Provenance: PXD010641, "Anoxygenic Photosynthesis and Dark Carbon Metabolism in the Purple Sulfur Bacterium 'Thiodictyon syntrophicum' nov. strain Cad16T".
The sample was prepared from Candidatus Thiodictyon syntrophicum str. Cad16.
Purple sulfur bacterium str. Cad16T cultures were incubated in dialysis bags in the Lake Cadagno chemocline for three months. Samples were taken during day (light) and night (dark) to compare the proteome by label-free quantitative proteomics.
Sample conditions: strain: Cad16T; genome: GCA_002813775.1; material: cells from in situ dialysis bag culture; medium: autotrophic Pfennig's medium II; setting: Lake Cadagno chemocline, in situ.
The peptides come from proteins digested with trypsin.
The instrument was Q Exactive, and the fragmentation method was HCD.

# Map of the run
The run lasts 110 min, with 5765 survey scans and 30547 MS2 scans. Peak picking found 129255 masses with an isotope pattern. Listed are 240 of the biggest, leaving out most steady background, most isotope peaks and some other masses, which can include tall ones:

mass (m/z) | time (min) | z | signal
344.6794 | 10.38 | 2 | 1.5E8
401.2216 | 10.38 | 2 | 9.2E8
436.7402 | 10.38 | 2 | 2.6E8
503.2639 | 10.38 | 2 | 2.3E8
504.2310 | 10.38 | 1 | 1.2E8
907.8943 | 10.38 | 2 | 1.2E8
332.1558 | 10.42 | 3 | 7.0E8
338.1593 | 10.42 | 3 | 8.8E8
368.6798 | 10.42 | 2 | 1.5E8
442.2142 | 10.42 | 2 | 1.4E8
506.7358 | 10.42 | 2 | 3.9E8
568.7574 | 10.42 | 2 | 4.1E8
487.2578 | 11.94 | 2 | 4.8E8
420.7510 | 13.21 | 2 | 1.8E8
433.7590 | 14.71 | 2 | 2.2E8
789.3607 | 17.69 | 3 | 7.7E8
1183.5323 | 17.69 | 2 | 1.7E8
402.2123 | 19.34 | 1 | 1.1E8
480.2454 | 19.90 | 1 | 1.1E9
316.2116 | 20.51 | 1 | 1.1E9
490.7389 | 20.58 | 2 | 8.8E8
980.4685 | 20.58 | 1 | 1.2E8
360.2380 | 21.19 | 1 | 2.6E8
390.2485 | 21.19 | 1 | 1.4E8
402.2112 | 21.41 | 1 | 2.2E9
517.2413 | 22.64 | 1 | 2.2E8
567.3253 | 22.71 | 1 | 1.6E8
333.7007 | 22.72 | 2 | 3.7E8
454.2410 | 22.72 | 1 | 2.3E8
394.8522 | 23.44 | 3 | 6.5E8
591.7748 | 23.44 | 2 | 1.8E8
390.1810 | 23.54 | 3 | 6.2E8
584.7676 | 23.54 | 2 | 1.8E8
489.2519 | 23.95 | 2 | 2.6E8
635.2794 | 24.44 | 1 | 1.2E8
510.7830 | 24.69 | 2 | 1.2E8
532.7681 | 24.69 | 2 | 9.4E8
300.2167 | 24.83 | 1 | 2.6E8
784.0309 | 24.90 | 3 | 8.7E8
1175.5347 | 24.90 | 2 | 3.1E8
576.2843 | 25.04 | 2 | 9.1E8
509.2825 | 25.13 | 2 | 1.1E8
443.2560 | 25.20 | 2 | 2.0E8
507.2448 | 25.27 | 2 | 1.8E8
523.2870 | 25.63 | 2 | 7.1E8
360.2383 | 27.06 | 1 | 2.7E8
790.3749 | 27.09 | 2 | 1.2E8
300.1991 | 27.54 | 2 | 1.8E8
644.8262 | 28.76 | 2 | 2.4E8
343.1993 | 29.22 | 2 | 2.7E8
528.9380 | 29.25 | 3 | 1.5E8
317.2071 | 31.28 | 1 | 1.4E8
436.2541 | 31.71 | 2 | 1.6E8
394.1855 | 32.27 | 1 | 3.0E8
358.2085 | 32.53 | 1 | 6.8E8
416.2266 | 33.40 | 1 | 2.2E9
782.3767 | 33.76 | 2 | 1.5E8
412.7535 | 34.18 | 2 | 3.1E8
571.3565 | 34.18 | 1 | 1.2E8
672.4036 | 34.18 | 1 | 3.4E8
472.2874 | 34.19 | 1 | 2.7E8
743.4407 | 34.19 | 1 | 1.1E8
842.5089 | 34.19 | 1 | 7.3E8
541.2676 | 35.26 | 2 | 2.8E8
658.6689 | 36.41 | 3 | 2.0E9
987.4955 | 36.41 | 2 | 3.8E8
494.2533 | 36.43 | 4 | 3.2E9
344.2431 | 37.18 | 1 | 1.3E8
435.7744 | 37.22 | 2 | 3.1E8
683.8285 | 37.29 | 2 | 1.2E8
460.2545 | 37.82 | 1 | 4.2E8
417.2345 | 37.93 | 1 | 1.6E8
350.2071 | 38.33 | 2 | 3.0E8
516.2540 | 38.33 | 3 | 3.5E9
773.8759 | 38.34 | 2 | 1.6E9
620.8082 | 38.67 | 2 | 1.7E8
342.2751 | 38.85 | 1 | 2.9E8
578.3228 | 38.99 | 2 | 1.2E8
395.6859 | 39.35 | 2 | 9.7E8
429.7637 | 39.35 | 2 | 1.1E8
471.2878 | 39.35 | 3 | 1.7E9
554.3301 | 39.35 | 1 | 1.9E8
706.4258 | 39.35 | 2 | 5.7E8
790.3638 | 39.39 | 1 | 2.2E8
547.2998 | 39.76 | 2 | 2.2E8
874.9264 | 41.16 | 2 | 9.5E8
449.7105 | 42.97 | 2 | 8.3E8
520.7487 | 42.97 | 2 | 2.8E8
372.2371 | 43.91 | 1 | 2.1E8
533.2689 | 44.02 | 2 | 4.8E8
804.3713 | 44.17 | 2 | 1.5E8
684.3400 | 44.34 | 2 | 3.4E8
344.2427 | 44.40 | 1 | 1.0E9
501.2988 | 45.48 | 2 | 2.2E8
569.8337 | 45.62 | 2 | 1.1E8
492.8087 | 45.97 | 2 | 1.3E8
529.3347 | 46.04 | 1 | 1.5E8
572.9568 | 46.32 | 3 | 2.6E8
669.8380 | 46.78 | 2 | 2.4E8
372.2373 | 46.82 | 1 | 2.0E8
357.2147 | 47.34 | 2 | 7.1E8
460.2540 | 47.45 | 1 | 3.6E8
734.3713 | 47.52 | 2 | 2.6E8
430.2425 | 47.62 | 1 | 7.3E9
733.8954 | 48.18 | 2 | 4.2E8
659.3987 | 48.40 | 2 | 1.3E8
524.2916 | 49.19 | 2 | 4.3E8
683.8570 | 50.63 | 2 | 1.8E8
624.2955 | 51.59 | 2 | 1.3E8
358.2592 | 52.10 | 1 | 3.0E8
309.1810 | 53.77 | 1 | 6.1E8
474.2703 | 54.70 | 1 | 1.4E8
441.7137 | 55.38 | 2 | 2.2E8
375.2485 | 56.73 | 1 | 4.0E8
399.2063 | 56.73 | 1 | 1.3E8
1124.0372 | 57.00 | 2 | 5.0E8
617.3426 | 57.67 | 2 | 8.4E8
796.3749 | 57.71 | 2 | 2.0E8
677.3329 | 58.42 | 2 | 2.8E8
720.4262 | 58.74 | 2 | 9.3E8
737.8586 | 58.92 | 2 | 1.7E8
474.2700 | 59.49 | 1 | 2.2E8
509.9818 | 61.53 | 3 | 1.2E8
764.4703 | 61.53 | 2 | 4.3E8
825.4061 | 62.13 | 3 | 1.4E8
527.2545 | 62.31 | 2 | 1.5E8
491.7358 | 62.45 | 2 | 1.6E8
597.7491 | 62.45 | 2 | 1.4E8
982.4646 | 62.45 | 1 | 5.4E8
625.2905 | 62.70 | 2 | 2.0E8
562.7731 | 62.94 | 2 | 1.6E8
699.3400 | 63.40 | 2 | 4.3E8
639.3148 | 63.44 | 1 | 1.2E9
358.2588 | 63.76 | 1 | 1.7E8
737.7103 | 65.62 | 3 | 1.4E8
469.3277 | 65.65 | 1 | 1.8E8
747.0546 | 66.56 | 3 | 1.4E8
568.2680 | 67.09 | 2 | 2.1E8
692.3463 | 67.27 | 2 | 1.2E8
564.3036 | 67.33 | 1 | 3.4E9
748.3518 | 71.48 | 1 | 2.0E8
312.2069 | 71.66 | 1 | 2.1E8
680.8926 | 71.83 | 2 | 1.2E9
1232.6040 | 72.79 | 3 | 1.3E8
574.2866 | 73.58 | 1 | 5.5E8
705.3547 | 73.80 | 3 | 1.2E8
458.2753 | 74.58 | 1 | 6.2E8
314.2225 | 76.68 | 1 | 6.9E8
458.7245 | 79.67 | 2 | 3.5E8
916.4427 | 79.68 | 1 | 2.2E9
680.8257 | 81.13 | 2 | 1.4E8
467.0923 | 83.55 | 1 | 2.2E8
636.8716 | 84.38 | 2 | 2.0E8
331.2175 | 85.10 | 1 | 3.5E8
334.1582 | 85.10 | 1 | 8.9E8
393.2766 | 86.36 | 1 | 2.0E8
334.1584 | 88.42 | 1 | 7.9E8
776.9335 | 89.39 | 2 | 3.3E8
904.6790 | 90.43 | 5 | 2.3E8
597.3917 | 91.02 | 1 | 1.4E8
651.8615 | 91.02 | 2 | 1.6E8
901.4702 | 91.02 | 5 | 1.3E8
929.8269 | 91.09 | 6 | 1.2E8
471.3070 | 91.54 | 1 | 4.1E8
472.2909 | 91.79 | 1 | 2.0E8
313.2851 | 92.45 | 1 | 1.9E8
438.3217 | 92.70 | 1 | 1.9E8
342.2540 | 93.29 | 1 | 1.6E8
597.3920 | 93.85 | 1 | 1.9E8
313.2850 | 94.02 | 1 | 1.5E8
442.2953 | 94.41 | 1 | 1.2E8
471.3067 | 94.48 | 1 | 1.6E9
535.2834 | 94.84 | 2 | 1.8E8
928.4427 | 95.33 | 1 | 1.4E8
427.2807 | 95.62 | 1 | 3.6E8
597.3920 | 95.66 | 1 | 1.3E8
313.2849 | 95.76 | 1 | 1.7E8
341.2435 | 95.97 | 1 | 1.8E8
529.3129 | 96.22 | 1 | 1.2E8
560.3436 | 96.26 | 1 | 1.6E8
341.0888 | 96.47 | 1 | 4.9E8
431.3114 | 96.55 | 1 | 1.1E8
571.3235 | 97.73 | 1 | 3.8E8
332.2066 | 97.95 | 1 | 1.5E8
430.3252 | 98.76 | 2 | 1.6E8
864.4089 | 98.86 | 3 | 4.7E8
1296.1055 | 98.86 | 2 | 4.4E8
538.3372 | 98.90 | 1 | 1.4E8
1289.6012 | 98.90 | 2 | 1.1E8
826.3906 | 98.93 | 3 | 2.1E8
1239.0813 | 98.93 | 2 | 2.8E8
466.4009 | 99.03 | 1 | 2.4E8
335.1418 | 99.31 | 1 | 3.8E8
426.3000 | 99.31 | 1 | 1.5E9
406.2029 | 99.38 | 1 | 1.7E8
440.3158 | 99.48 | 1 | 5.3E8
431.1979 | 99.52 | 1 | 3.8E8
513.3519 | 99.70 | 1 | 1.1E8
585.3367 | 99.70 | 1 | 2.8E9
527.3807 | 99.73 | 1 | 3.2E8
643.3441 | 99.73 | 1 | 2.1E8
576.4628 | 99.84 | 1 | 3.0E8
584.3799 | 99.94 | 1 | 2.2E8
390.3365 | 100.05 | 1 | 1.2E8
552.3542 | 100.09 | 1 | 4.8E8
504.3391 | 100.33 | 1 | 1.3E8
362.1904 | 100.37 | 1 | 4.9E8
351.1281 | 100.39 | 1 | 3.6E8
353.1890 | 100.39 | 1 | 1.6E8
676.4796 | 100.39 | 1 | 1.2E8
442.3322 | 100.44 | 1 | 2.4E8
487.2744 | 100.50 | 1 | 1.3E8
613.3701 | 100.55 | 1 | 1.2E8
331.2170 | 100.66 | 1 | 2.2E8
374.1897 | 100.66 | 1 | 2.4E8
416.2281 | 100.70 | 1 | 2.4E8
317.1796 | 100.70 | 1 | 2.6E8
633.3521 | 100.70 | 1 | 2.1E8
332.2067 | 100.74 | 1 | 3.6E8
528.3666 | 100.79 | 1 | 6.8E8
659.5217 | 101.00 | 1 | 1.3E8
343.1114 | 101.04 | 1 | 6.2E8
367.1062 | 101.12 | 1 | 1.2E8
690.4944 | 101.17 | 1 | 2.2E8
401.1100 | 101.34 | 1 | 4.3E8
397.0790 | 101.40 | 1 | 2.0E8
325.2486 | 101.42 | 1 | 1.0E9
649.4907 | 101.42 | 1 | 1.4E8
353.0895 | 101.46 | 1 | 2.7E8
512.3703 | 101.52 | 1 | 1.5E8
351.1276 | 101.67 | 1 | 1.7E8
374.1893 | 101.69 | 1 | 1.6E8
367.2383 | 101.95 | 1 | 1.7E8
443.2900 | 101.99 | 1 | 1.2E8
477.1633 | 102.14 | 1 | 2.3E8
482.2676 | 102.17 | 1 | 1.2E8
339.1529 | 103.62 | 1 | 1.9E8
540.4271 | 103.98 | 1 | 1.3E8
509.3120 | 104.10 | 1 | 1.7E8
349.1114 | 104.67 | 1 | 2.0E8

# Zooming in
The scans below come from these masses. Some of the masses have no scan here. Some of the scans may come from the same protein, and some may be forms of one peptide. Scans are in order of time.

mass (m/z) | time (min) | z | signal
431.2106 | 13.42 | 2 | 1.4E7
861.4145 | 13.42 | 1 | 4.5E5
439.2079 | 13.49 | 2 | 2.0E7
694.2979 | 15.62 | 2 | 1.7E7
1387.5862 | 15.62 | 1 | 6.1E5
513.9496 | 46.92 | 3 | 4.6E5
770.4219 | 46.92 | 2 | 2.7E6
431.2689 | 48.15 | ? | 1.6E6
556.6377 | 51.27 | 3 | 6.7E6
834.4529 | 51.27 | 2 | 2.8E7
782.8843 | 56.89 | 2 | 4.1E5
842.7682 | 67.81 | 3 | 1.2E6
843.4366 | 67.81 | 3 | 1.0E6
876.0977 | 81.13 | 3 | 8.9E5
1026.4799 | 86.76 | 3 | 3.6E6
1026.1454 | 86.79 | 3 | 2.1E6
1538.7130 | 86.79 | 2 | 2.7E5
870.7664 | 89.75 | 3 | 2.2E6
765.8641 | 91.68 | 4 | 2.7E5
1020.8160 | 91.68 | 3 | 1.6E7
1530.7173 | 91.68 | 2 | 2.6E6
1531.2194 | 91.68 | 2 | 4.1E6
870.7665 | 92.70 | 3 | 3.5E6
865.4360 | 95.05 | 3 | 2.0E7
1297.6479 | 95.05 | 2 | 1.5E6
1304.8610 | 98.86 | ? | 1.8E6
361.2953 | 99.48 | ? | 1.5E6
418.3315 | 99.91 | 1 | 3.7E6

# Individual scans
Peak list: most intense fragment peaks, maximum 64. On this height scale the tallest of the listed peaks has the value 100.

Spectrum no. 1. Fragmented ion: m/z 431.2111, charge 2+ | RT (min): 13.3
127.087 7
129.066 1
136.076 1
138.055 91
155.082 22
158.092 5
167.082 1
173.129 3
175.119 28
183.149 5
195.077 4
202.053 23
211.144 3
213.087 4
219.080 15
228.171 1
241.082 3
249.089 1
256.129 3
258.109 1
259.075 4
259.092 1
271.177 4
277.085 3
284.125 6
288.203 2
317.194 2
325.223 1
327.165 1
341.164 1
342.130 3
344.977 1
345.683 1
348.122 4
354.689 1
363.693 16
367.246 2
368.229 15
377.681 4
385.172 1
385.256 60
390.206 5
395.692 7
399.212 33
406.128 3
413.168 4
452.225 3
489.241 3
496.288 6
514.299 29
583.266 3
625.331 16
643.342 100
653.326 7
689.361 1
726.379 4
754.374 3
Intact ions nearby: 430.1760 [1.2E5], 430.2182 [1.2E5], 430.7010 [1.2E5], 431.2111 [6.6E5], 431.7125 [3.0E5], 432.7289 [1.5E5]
Best match: AM[Oxidation]EEPLR
How sure: very likely
Protein: Chaperonin GroEL (groEL, A0A2K8UEQ2, Candidatus Thiodictyon)
Marked peaks: 155.08 b2-64, 158.09 y1-17, 175.12 y1, 183.15 int(PL-28), 211.14 int(PL), 219.08 b2, 241.08 int(EE-18), 249.09 int(M[Oxidation]E-28), 259.08 int(M[Oxidation]E-18), 259.09 int(EE), 271.18 y2-17, 277.09 int(M[Oxidation]E), 284.13 b3-64, 288.20 y2, 348.12 b3, 363.69 y6-64(2+), 367.25 y3-18, 368.23 y3-17, 385.26 y3, 395.69 y6(2+), 399.21 precursor-64(2+), 406.13 int(M[Oxidation]EE), 413.17 b4-64, 496.29 y4-18, 514.30 y4, 625.33 y5-18, 643.34 y5, 726.38 y6-64

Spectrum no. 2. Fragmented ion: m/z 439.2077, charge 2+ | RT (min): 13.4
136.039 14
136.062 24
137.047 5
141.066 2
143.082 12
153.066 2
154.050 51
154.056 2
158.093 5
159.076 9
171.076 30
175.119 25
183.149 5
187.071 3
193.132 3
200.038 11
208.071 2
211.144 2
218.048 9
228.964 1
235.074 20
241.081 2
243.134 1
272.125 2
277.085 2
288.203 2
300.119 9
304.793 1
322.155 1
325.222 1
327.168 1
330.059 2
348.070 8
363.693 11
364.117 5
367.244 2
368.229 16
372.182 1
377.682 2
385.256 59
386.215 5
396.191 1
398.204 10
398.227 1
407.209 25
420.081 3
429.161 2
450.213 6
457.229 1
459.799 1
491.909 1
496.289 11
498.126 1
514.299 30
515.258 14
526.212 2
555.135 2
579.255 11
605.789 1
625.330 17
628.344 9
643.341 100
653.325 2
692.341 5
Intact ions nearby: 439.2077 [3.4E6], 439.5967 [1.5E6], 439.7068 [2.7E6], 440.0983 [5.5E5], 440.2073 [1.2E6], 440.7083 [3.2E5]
Best match: SM[Oxidation]EEPLR
How sure: near certain
Protein: Chaperonin GroEL (groEL, A0A2K8U353, Candidatus Thiodictyon)
Marked peaks: 158.09 y1-17, 171.08 b2-64, 175.12 y1, 183.15 int(PL-28), 211.14 int(PL), 235.07 b2, 277.09 int(M[Oxidation]E), 288.20 y2, 300.12 b3-64, 364.12 b3, 367.24 y3-18, 368.23 y3-17, 385.26 y3, 407.21 precursor-64(2+), 429.16 b4-64, 496.29 y4-18, 514.30 y4, 526.21 b5-64, 625.33 y5-18, 643.34 y5

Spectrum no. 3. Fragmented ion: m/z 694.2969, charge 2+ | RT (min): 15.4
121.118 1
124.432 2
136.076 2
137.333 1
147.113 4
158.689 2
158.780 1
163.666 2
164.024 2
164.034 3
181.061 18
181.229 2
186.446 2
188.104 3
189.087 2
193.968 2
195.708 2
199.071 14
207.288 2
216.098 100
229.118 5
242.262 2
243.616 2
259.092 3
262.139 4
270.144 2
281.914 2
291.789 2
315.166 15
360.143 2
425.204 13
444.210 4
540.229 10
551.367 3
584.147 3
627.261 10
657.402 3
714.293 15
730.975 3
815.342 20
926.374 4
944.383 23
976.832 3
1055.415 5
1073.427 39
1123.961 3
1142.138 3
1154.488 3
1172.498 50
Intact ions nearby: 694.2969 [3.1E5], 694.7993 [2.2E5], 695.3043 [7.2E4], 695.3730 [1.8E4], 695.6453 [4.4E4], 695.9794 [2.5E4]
Best match: SQVEETSSDYDK
How sure: near certain
Protein: Chaperonin GroEL (groEL, A0A2K8U353, Candidatus Thiodictyon)
Marked peaks: 136.08 Y immonium, 147.11 y1, 188.10 a2, 189.09 int(TS), 199.07 b2-17, 216.10 b2, 229.12 int(VE), 259.09 int(EE), 262.14 y2, 315.17 b3, 360.14 int(EET), 425.20 y3, 444.21 b4, 540.23 y4, 627.26 y5, 714.29 y6, 815.34 y7, 926.37 y8-18, 944.38 y8, 1055.42 y9-18, 1073.43 y9, 1154.49 y10-18, 1172.50 y10

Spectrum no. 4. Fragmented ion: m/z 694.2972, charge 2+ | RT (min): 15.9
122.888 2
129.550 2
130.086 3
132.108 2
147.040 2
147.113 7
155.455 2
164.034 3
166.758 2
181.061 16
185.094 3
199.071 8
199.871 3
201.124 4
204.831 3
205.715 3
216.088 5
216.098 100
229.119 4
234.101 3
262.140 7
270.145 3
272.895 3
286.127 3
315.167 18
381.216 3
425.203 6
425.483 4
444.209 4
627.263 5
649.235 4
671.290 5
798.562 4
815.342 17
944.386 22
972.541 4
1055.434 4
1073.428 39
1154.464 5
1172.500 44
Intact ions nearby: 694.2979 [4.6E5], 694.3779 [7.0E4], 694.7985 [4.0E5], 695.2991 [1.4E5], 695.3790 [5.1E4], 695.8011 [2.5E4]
The same precursor as scan 3. The peaks in common include scan 3's y1, y2, y3, y5, y7, y8, y9 and y10.
Best match: SQVEETSSDYDK
How sure: near certain
Protein: Chaperonin GroEL (groEL, A0A2K8U353, Candidatus Thiodictyon)
Marked peaks: 130.09 y1-17, 147.11 y1, 199.07 b2-17, 201.12 int(VE-28), 216.10 b2, 229.12 int(VE), 262.14 y2, 315.17 b3, 425.20 y3, 444.21 b4, 627.26 y5, 815.34 y7, 944.39 y8, 1073.43 y9, 1172.50 y10

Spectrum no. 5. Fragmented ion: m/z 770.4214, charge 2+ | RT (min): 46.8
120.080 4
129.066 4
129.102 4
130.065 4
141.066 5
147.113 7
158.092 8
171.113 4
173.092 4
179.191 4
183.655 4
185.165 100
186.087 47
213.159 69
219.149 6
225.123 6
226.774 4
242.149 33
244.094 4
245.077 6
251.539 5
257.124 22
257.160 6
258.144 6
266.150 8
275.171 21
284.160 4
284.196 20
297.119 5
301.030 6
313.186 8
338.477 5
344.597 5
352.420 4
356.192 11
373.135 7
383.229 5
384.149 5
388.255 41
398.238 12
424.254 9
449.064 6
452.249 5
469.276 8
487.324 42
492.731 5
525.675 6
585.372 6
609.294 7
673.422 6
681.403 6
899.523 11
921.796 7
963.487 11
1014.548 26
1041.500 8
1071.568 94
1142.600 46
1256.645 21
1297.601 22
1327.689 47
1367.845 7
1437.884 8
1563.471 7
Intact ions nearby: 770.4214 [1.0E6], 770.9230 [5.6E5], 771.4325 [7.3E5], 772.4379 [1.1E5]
Best match: IVANAGDEPSVVLQK
How sure: near certain
Protein: Chaperonin GroEL (groEL, A0A2K8U353, Candidatus Thiodictyon)
Marked peaks: 129.07 int(AG), 129.10 y1-18, 147.11 y1, 158.09 int(AN-28), 171.11 int(VA), 185.17 a2, 186.09 int(AN), 213.16 b2, 242.15 int(LQ), 244.09 int(AGD), 245.08 int(DE), 257.12 int(ANA), 257.16 y2-18, 258.14 y2-17, 266.15 int(PSV-18), 275.17 y2, 284.16 int(PSV), 284.20 b3, 356.19 int(VANA), 373.14 int(AGDE), 383.23 int(PSVV), 388.26 y3, 398.24 b4, 452.25 b5-17, 469.28 b5, 487.32 y4, 673.42 y6, 899.52 y8, 1014.55 y9, 1071.57 y10, 1142.60 y11, 1256.65 y12, 1327.69 y13

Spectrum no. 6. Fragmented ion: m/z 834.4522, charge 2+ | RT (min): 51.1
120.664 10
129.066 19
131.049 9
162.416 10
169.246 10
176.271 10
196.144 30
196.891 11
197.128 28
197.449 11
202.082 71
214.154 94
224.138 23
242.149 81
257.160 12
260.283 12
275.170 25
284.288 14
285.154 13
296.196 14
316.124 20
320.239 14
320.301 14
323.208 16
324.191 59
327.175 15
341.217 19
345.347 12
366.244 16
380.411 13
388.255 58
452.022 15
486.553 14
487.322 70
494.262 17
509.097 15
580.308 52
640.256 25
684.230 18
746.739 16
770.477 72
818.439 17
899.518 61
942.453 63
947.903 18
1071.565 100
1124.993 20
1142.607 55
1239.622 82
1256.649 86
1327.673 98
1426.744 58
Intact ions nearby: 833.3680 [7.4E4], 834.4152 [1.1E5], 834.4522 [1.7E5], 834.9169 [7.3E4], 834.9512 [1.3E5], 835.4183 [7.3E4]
Against scan 5, this peptide measures about 128.06 Da heavier. Shared peaks include that scan's y2, y3, y4, y8, y10, y11, y12 and y13. Shifted by that mass: that scan's b2 to 341.22 (b3 here).
Best match: QIVANAGDEPSVVLQK
How sure: near certain
Protein: Chaperonin GroEL (groEL, A0A2K8U353, Candidatus Thiodictyon)
Marked peaks: 129.07 int(AG), 214.15 a2, 224.14 b2-18, 242.15 b2, 257.16 y2-18, 275.17 y2, 285.15 int(VAN), 323.21 b3-18, 324.19 b3-17, 341.22 b3, 388.26 y3, 487.32 y4, 580.31 b6-17, 770.48 y7, 899.52 y8, 1071.57 y10, 1142.61 y11, 1239.62 y12-17, 1256.65 y12, 1327.67 y13, 1426.74 y14

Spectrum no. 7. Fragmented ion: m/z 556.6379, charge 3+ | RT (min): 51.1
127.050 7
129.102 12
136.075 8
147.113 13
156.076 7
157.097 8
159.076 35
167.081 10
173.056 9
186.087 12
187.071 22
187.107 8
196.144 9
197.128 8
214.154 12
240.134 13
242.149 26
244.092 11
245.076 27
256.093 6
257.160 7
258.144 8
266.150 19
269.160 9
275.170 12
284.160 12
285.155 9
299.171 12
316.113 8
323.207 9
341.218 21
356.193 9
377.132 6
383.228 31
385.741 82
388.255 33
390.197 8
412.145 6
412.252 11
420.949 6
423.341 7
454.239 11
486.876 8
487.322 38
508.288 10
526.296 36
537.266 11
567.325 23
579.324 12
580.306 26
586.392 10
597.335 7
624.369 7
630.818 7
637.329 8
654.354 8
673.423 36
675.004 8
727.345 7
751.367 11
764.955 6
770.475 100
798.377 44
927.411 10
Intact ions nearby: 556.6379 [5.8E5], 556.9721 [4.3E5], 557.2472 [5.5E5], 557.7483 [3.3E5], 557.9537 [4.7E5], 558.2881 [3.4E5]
Same neutral mass as scan 6, at another charge and at about the same time. Shared peaks include that scan's b2, b3, y2, y3, y4 and y7.
Best match: QIVANAGDEPSVVLQK
How sure: near certain
Protein: Chaperonin GroEL (groEL, A0A2K8U353, Candidatus Thiodictyon)
Marked peaks: 129.10 y1-18, 147.11 y1, 173.06 int(GD), 186.09 int(AN), 187.11 int(SV), 214.15 a2, 242.15 b2, 244.09 int(AGD), 245.08 int(DE), 257.16 y2-18, 258.14 y2-17, 266.15 int(PSV-18), 275.17 y2, 284.16 int(PSV), 285.16 int(VAN), 323.21 b3-18, 341.22 b3, 356.19 int(VANA), 383.23 int(PSVV), 385.74 y7(2+), 388.26 y3, 412.25 b4, 487.32 y4, 508.29 b5-18, 526.30 b5, 579.32 b6-18, 580.31 b6-17, 586.39 y5, 597.34 b6, 624.37 int(PSVVLQ), 637.33 b7-17, 654.35 b7, 673.42 y6, 751.37 b8-18, 770.48 y7

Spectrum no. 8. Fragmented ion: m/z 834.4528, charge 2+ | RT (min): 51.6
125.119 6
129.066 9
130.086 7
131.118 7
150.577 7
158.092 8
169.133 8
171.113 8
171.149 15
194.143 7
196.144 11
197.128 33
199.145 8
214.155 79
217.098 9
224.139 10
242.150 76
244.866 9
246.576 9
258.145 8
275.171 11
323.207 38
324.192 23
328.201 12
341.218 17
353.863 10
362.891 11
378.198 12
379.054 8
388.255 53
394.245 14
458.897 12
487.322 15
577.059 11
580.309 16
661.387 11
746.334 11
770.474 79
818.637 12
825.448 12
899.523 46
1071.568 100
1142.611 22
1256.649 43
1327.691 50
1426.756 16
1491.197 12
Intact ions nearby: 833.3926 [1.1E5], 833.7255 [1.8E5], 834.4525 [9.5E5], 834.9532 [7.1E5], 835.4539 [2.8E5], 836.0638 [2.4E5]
Same neutral mass as scan 7, at another charge and at about the same time. Recurring here: that scan's b2, b3, y2, y3, y4 and y7.
Best match: QIVANAGDEPSVVLQK
How sure: near certain
Protein: Chaperonin GroEL (groEL, A0A2K8U353, Candidatus Thiodictyon)
Marked peaks: 129.07 int(AG), 130.09 y1-17, 171.11 int(VA), 171.15 int(VV-28), 199.15 int(VV), 214.16 a2, 224.14 b2-18, 242.15 b2, 258.15 y2-17, 275.17 y2, 323.21 b3-18, 324.19 b3-17, 341.22 b3, 388.26 y3, 394.25 b4-18, 487.32 y4, 580.31 b6-17, 770.47 y7, 825.45 precursor-18(2+), 899.52 y8, 1071.57 y10, 1142.61 y11, 1256.65 y12, 1327.69 y13, 1426.76 y14

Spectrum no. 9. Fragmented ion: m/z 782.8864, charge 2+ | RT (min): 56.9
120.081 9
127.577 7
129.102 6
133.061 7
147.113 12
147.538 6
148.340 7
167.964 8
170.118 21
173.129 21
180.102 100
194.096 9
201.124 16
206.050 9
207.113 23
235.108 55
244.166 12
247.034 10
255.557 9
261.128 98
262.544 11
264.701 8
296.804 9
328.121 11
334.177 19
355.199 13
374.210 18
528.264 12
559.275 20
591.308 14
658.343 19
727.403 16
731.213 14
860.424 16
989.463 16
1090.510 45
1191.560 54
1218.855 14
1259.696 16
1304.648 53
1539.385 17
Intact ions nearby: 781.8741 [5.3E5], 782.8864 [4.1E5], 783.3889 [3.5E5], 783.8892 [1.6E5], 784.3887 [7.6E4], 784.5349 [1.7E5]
Best match: LM[Oxidation]ITTEAMVADEPK
How sure: near certain
Protein: Chaperonin GroEL (groEL, A0A2K8U353, Candidatus Thiodictyon)
Marked peaks: 129.10 y1-18, 147.11 y1, 244.17 y2, 261.13 b2, 355.20 y3-18, 374.21 b3, 559.28 y5, 658.34 y6, 860.42 y8, 989.46 y9, 1090.51 y10, 1191.56 y11, 1304.65 y12

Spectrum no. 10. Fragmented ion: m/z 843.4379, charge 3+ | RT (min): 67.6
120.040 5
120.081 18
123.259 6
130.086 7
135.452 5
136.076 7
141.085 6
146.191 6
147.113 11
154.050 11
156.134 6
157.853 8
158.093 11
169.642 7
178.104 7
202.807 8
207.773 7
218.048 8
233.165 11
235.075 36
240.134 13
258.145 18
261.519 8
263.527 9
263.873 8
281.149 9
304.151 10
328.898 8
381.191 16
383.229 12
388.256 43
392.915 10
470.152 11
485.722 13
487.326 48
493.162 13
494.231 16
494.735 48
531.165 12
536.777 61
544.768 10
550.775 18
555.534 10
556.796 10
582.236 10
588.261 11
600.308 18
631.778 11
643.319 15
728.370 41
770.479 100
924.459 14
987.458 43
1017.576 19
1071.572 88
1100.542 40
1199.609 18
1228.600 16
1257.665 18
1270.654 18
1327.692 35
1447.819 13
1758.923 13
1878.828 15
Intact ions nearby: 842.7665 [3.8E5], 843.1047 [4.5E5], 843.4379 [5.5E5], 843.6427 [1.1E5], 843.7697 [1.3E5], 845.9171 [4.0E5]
Best match: SM[Oxidation]EEPLRQIVANAGDEPSVVLQK via the M+2 peak
How sure: near certain
Protein: Chaperonin GroEL (groEL, A0A2K8U353, Candidatus Thiodictyon)
Marked peaks: 130.09 y1-17, 147.11 y1, 235.08 b2, 258.15 y2-17, 383.23 int(PSVV), 388.26 y3, 485.72 b8-17(2+), 487.33 y4, 493.16 b4, 494.23 b8(2+), 494.74 b8(2+) M+1, 550.78 b9(2+), 600.31 b10(2+), 728.37 b13(2+), 770.48 y7, 987.46 b8, 1017.58 y19(2+), 1071.57 y10, 1100.54 b9, 1199.61 b10, 1270.65 b11, 1327.69 y13

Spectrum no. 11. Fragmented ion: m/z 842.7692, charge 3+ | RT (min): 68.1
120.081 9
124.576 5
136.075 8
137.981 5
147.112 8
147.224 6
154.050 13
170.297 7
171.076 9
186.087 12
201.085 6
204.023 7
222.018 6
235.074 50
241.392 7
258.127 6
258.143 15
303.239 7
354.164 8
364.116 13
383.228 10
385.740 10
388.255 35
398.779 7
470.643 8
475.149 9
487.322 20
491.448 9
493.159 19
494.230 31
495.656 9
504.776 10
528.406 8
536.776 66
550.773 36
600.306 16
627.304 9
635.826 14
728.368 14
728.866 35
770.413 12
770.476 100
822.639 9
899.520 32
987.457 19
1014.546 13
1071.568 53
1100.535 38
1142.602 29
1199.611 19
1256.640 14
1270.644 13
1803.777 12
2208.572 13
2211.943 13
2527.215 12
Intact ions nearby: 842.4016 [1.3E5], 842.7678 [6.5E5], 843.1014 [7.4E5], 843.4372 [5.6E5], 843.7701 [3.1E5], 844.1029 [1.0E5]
Against scan 7, the neutral mass is about 858.39 Da heavier. Recurring here: scan 7's y1, y3, y4, y7 and y7(2+). Moved by the same mass: scan 7's b2 to 1100.54 (b9 here), b3 to 1199.61 (b10 here), b4 to 1270.64 (b11 here).
Best match: SM[Oxidation]EEPLRQIVANAGDEPSVVLQK
How sure: near certain
Protein: Chaperonin GroEL (groEL, A0A2K8U353, Candidatus Thiodictyon)
Marked peaks: 147.11 y1, 171.08 b2-64, 186.09 int(AN), 235.07 b2, 258.14 y2-17, 364.12 b3, 383.23 int(PSVV), 385.74 y7(2+), 388.26 y3, 475.15 b4-18, 487.32 y4, 493.16 b4, 494.23 b8(2+), 550.77 b9(2+), 600.31 b10(2+), 635.83 b11(2+), 728.37 b13(2+), 770.41 y15(2+), 770.48 y7, 899.52 y8, 987.46 b8, 1014.55 y9, 1071.57 y10, 1100.54 b9, 1142.60 y11, 1199.61 b10, 1256.64 y12, 1270.64 b11

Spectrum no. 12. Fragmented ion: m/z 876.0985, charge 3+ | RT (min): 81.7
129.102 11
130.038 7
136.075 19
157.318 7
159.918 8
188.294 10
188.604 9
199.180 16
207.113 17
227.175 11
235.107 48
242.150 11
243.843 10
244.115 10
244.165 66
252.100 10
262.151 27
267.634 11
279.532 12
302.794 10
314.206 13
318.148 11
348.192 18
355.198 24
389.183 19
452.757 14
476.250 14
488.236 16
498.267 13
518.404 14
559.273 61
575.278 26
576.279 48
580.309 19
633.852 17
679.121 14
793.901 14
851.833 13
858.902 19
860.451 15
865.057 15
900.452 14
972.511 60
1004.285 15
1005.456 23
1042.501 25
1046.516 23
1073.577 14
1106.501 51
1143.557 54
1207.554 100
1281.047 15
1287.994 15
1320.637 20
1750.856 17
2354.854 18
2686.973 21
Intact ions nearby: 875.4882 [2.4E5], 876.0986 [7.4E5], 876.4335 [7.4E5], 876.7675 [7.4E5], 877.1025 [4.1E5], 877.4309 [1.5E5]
Best match: YALQNAASVAGLM[Oxidation]ITTEAM[Oxidation]VADEPK
How sure: near certain
Protein: Chaperonin GroEL (groEL, A0A2K8U353, Candidatus Thiodictyon)
Marked peaks: 129.10 y1-18, 136.08 Y immonium, 207.11 a2, 235.11 b2, 242.15 int(LQ), 244.17 y2, 318.15 int(GLM[Oxidation]), 348.19 b3, 355.20 y3-18, 389.18 int(AGLM[Oxidation]), 476.25 b4, 488.24 y4, 559.27 y5, 900.45 b9-18, 1005.46 y9, 1042.50 y10-64, 1046.52 b11, 1106.50 y10, 1143.56 y11-64, 1207.55 y11, 1320.64 y12, 1750.86 b17

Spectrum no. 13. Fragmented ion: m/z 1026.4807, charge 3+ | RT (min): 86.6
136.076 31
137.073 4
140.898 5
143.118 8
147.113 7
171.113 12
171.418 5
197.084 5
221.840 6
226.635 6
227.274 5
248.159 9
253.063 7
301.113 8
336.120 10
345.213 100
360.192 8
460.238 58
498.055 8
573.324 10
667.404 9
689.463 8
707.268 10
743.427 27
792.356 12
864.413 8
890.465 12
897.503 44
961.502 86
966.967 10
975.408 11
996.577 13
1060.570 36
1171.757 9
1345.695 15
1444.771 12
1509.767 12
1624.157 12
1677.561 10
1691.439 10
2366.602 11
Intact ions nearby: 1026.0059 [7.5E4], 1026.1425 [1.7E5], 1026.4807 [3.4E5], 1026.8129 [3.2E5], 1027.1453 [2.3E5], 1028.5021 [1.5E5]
Best match: VAEGTGNYGYNAANGEYGDLVAM[Oxidation]GILDPTK via the M+1 peak
How sure: very likely
Alternatives: VAEGTGNYGYNAAN[Deamidated]GEYGDLVAM[Oxidation]GILDPTK - long shot
Protein: Chaperonin GroEL (groEL, A0A2K8U353, Candidatus Thiodictyon)
Marked peaks, taking the likeliest candidate: 136.08 Y immonium, 143.12 a2, 147.11 y1, 171.11 b2, 248.16 y2, 301.11 int(NGE), 336.12 int(YGD), 345.21 y3, 460.24 y4, 573.32 y5, 743.43 y7, 792.36 b8, 890.47 y8, 897.50 y9-64, 961.50 y9, 966.97 y19-18(2+), 996.58 y10-64, 1060.57 y10, 1345.70 y13, 1444.77 y14-64

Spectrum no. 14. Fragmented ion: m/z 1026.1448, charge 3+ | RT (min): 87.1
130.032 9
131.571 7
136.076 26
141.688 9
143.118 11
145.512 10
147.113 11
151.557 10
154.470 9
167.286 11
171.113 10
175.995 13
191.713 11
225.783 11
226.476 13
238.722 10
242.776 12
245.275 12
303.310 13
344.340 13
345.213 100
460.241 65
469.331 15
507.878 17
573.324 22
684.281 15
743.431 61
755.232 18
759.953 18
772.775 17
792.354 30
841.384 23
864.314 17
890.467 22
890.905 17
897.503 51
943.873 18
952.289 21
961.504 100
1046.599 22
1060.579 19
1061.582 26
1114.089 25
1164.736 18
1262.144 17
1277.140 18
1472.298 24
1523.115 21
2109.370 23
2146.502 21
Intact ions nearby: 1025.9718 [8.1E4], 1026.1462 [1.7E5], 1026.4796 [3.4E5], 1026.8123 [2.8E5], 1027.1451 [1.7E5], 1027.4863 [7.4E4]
Best match: VAEGTGNYGYNAANGEYGDLVAM[Oxidation]GILDPTK
How sure: very likely
Protein: Chaperonin GroEL (groEL, A0A2K8U353, Candidatus Thiodictyon)
Marked peaks: 136.08 Y immonium, 143.12 a2, 147.11 y1, 171.11 b2, 345.21 y3, 460.24 y4, 573.32 y5, 743.43 y7, 792.35 b8, 890.47 y8, 897.50 y9-64, 961.50 y9, 1060.58 y10

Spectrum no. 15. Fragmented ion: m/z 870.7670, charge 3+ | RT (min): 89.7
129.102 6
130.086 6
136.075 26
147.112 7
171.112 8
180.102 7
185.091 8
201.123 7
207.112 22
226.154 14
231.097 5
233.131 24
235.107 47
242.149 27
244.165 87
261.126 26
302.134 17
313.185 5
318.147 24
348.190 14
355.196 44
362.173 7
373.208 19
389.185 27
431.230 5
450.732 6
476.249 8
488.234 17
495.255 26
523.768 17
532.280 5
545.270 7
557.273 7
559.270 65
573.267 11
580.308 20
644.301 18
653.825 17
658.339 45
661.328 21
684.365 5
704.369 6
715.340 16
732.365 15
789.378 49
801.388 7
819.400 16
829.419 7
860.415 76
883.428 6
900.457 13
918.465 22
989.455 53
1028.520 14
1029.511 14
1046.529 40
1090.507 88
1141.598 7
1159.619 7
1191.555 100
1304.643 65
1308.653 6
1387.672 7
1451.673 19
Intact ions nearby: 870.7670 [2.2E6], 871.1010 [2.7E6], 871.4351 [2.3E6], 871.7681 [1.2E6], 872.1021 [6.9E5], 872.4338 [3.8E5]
Relative to scan 12, the neutral mass is about 15.99 Da lighter. Shared peaks include scan 12's b2, b3, b4, b11, y2, y4 and y5. Shifted by that mass: scan 12's y9 to 989.46, y10 to 1090.51, y11 to 1191.56, y12 to 1304.64.
Best match: YALQNAASVAGLM[Oxidation]ITTEAMVADEPK
How sure: near certain
Protein: Chaperonin GroEL (groEL, A0A2K8U353, Candidatus Thiodictyon)
Marked peaks: 129.10 y1-18, 130.09 y1-17, 136.08 Y immonium, 147.11 y1, 171.11 int(VA), 207.11 a2, 226.15 y2-18, 231.10 int(TE), 233.13 int(LM[Oxidation]-28), 235.11 b2, 242.15 int(LQ), 244.17 y2, 261.13 int(LM[Oxidation]), 302.13 int(TEA), 313.19 int(ALQ), 318.15 int(GLM[Oxidation]), 348.19 b3, 355.20 y3-18, 362.17 int(M[Oxidation]IT), 373.21 y3, 389.19 int(AGLM[Oxidation]), 431.23 int(GLM[Oxidation]I), 476.25 b4, 488.23 y4, 559.27 y5, 573.27 b5-17, 644.30 b6-17, 658.34 y6, 661.33 b6, 704.37 a7, 715.34 b7-17, 732.37 b7, 789.38 y7, 801.39 b8-18, 819.40 b8, 860.42 y8, 900.46 b9-18, 918.47 b9, 989.46 y9, 1028.52 b11-18, 1046.53 b11, 1090.51 y10, 1141.60 b12-18, 1191.56 y11, 1304.64 y12, 1387.67 y13-64, 1451.67 y13

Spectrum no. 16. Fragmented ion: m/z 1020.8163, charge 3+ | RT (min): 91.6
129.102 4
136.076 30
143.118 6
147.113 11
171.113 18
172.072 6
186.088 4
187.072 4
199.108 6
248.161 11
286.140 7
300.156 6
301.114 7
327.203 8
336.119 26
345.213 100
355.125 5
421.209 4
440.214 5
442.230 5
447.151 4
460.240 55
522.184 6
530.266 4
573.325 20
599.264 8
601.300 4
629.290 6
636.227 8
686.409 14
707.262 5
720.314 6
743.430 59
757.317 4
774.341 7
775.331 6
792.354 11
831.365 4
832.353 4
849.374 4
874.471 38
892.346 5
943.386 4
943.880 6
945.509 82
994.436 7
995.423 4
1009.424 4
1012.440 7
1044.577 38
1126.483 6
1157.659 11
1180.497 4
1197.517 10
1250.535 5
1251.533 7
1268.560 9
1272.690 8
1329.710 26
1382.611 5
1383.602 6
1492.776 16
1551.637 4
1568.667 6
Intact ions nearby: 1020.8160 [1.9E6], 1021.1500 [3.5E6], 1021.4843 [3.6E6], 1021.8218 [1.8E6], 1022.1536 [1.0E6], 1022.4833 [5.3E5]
Against scan 14, the neutral mass is about 15.99 Da lighter. The peaks in common include that scan's b2, b8, y1, y3, y4, y5 and y7. Moved by the same mass: scan 14's y8 to 874.47, y9 to 945.51, y10 to 1044.58.
Best match: VAEGTGNYGYNAANGEYGDLVAMGILDPTK
How sure: near certain
Protein: Chaperonin GroEL (groEL, A0A2K8U353, Candidatus Thiodictyon)
Marked peaks: 129.10 y1-18, 136.08 Y immonium, 143.12 a2, 147.11 y1, 171.11 b2, 172.07 int(GN), 186.09 int(NA), 187.07 int(EG), 199.11 int(PT), 248.16 y2, 286.14 int(GDL), 300.16 b3, 301.11 int(NGE), 327.20 y3-18, 336.12 int(YGD), 345.21 y3, 440.21 b5-18, 442.23 y4-18, 460.24 y4, 573.33 y5, 629.29 b7, 686.41 y6, 743.43 y7, 774.34 b8-18, 775.33 b8-17, 792.35 b8, 831.37 b9-18, 832.35 b9-17, 849.37 b9, 874.47 y8, 945.51 y9, 994.44 b10-18, 1012.44 b10, 1044.58 y10, 1126.48 b11, 1157.66 y11, 1180.50 b12-17, 1197.52 b12, 1250.54 b13-18, 1251.53 b13-17, 1268.56 b13, 1272.69 y12, 1329.71 y13, 1382.61 b14, 1383.60 b14 M+1, 1492.78 y14, 1551.64 b16-17, 1568.67 b16

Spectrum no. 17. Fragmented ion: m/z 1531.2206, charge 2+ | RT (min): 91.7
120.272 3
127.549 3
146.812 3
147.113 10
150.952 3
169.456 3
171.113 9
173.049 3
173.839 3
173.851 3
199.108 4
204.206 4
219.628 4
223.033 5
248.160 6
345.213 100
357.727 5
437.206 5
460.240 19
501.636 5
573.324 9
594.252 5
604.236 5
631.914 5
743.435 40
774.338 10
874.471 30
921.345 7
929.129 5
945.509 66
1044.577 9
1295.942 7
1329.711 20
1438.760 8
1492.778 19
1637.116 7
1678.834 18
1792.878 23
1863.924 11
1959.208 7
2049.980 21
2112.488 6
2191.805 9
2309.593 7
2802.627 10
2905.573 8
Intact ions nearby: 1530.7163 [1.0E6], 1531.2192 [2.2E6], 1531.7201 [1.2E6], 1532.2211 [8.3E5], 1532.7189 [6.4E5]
Best match: VAEGTGNYGYNAANGEYGDLVAMGILDPTK via the M+1 peak
How sure: very likely
Alternatives: VAEGTGNYGYN[Deamidated]AANGEYGDLVAMGILDPTK - long shot
Protein: Chaperonin GroEL (groEL, A0A2K8U353, Candidatus Thiodictyon)
Marked peaks, taking the likeliest candidate: 147.11 y1, 171.11 b2, 199.11 int(PT), 248.16 y2, 345.21 y3, 460.24 y4, 573.32 y5, 743.44 y7, 774.34 b8-18, 874.47 y8, 945.51 y9, 1044.58 y10, 1329.71 y13, 1492.78 y14, 1678.83 y16, 1792.88 y17, 1863.92 y18

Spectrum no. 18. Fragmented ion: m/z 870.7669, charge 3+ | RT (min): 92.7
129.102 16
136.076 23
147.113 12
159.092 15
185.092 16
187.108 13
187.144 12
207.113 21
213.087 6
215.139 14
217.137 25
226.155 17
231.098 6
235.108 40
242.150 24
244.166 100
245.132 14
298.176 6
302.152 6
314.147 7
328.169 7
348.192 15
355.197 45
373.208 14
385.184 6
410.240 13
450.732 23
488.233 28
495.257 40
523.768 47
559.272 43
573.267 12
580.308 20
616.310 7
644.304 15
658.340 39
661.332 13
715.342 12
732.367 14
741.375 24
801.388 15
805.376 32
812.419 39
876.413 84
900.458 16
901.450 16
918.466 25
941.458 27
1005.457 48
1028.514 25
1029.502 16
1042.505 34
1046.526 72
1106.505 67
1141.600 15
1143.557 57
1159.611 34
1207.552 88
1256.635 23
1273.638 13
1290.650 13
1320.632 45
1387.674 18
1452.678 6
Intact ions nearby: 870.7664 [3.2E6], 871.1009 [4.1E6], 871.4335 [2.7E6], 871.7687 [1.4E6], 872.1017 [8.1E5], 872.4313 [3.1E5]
Same precursor as scan 15, but 3 min later. A modification may sit on another residue here, which would move the fragments between the two sites. Shared peaks include scan 15's b9, b11, y1, y2, y3, y4, y5 and y6.
Best match: YALQNAASVAGLMITTEAM[Oxidation]VADEPK
How sure: near certain
Protein: Chaperonin GroEL (groEL, A0A2K8U353, Candidatus Thiodictyon)
Marked peaks: 129.10 y1-18, 136.08 Y immonium, 147.11 y1, 187.11 y3(2+), 187.14 int(IT-28), 207.11 a2, 213.09 int(TE-18), 215.14 int(IT), 217.14 int(LM-28), 226.16 y2-18, 231.10 int(TE), 235.11 b2, 242.15 int(LQ), 244.17 y2, 245.13 int(LM), 302.15 int(GLM), 314.15 int(QNA), 348.19 b3, 355.20 y3-18, 373.21 y3, 385.18 int(QNAA), 488.23 y4, 559.27 y5, 573.27 b5-17, 644.30 b6-17, 658.34 y6, 661.33 b6, 715.34 b7-17, 732.37 b7, 741.38 y7-64, 801.39 b8-18, 805.38 y7, 812.42 y8-64, 876.41 y8, 900.46 b9-18, 918.47 b9, 941.46 y9-64, 1005.46 y9, 1028.51 b11-18, 1029.50 b11-17, 1042.51 y10-64, 1046.53 b11, 1106.51 y10, 1141.60 b12-18, 1143.56 y11-64, 1159.61 b12, 1207.55 y11, 1256.64 y12-64, 1290.65 b13, 1320.63 y12, 1387.67 y13-64

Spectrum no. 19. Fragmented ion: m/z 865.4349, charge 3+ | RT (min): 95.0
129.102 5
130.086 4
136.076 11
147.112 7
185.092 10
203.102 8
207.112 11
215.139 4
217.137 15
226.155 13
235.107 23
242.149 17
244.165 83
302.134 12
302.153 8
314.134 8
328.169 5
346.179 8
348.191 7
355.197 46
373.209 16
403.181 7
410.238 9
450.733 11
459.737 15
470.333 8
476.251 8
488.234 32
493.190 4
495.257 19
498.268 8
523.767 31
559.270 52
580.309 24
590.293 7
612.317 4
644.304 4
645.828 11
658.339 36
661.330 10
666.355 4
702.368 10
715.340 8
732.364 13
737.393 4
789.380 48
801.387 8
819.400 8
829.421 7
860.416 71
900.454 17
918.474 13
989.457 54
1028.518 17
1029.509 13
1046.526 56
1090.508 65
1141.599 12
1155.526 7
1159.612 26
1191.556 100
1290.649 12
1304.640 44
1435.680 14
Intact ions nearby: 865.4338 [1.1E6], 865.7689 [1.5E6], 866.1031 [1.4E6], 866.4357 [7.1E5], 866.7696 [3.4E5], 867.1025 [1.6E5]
Relative to scan 18, this peptide measures about 16.00 Da lighter. The peaks in common include that scan's b12, b13, y1, y2, y3, y4, y5 and y6. Moved by the same mass: scan 18's y7 to 789.38, y8 to 860.42, y9 to 989.46, y10 to 1090.51, y11 to 1191.56.
Best match: YALQNAASVAGLMITTEAMVADEPK
How sure: near certain
Protein: Chaperonin GroEL (groEL, A0A2K8U353, Candidatus Thiodictyon)
Marked peaks: 129.10 y1-18, 130.09 y1-17, 136.08 Y immonium, 147.11 y1, 185.09 int(TT-18), 203.10 int(TT), 207.11 a2, 215.14 int(IT), 226.16 y2-18, 235.11 b2, 242.15 int(LQ), 244.17 y2, 302.13 int(TEA), 302.15 int(GLM), 328.17 int(MIT-18), 346.18 int(MIT), 348.19 b3, 355.20 y3-18, 373.21 y3, 403.18 int(TTEA), 476.25 b4, 488.23 y4, 559.27 y5, 590.29 b5, 644.30 b6-17, 658.34 y6, 661.33 b6, 715.34 b7-17, 732.36 b7, 789.38 y7, 801.39 b8-18, 819.40 b8, 860.42 y8, 900.45 b9-18, 918.47 b9, 989.46 y9, 1028.52 b11-18, 1046.53 b11, 1090.51 y10, 1141.60 b12-18, 1159.61 b12, 1191.56 y11, 1290.65 b13, 1304.64 y12, 1435.68 y13

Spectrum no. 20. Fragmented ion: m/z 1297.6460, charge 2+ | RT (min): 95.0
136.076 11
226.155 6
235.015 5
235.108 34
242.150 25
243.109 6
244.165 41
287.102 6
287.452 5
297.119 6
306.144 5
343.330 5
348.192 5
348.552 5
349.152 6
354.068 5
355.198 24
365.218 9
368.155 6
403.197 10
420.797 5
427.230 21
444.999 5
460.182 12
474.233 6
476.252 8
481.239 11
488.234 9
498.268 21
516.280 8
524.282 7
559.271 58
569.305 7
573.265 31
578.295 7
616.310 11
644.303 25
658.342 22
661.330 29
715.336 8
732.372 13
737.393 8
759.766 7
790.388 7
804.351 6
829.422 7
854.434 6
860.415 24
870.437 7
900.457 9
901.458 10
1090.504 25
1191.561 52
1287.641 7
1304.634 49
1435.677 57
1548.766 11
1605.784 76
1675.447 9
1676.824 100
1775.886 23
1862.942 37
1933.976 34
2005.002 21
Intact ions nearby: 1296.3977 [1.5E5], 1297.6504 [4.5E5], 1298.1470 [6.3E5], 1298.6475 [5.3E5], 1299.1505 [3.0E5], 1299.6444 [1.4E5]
Same neutral mass as scan 19, at another charge and at about the same time. Shared peaks include that scan's y4, y5, y6, y8, y10, y11, y12 and y13.
Best match: YALQNAASVAGLMITTEAMVADEPK
How sure: near certain
Protein: Chaperonin GroEL (groEL, A0A2K8U353, Candidatus Thiodictyon)
Marked peaks: 136.08 Y immonium, 226.16 y2-18, 235.11 b2, 242.15 int(LQ), 243.11 int(QN), 244.17 y2, 348.19 b3, 355.20 y3-18, 427.23 int(ALQN), 476.25 b4, 488.23 y4, 559.27 y5, 573.27 b5-17, 644.30 b6-17, 658.34 y6, 661.33 b6, 715.34 b7-17, 732.37 b7, 860.42 y8, 900.46 b9-18, 901.46 b9-18 M+1, 1090.50 y10, 1191.56 y11, 1304.63 y12, 1435.68 y13, 1548.77 y14, 1605.78 y15, 1676.82 y16, 1775.89 y17, 1862.94 y18, 1933.98 y19, 2005.00 y20

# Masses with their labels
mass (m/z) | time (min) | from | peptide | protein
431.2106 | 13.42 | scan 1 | AM[Oxidation]EEPLR | groEL
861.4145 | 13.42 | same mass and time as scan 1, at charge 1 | AM[Oxidation]EEPLR | groEL
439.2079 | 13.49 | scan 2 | SM[Oxidation]EEPLR | groEL
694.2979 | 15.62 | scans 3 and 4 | SQVEETSSDYDK | groEL
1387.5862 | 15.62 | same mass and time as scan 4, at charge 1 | SQVEETSSDYDK | groEL
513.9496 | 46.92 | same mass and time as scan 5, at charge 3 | IVANAGDEPSVVLQK | groEL
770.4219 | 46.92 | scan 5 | IVANAGDEPSVVLQK | groEL
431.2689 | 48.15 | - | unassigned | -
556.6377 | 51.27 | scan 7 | QIVANAGDEPSVVLQK | groEL
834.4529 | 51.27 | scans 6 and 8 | QIVANAGDEPSVVLQK | groEL
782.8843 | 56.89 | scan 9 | LM[Oxidation]ITTEAMVADEPK | groEL
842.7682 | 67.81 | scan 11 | SM[Oxidation]EEPLRQIVANAGDEPSVVLQK | groEL
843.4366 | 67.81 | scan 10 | SM[Oxidation]EEPLRQIVANAGDEPSVVLQK via the M+2 peak | groEL
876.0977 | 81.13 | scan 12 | YALQNAASVAGLM[Oxidation]ITTEAM[Oxidation]VADEPK | groEL
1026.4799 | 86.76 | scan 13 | VAEGTGNYGYNAANGEYGDLVAM[Oxidation]GILDPTK via the M+1 peak | groEL
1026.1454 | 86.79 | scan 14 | VAEGTGNYGYNAANGEYGDLVAM[Oxidation]GILDPTK | groEL
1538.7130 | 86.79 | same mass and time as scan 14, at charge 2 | VAEGTGNYGYNAANGEYGDLVAM[Oxidation]GILDPTK | groEL
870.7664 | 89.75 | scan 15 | YALQNAASVAGLM[Oxidation]ITTEAMVADEPK | groEL
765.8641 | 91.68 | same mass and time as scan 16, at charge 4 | VAEGTGNYGYNAANGEYGDLVAMGILDPTK | groEL
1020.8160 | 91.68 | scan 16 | VAEGTGNYGYNAANGEYGDLVAMGILDPTK | groEL
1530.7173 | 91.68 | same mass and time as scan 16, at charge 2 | VAEGTGNYGYNAANGEYGDLVAMGILDPTK | groEL
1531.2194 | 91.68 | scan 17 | VAEGTGNYGYNAANGEYGDLVAMGILDPTK via the M+1 peak | groEL
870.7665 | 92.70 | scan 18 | YALQNAASVAGLMITTEAM[Oxidation]VADEPK | groEL
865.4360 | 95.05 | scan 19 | YALQNAASVAGLMITTEAMVADEPK | groEL
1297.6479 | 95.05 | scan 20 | YALQNAASVAGLMITTEAMVADEPK | groEL
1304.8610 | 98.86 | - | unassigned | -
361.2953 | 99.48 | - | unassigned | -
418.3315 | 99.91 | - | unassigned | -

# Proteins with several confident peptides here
- Scans 2, 3, 4, 5, 6, 7, 8, 9, 10, 11, 12, 13, 14, 15, 16, 17, 18, 19 and 20: 8 peptides of Chaperonin GroEL (groEL, A0A2K8U353, Candidatus Thiodictyon). These scans cover residues 351-362, 446-498 and 502-526 of its 548 residues.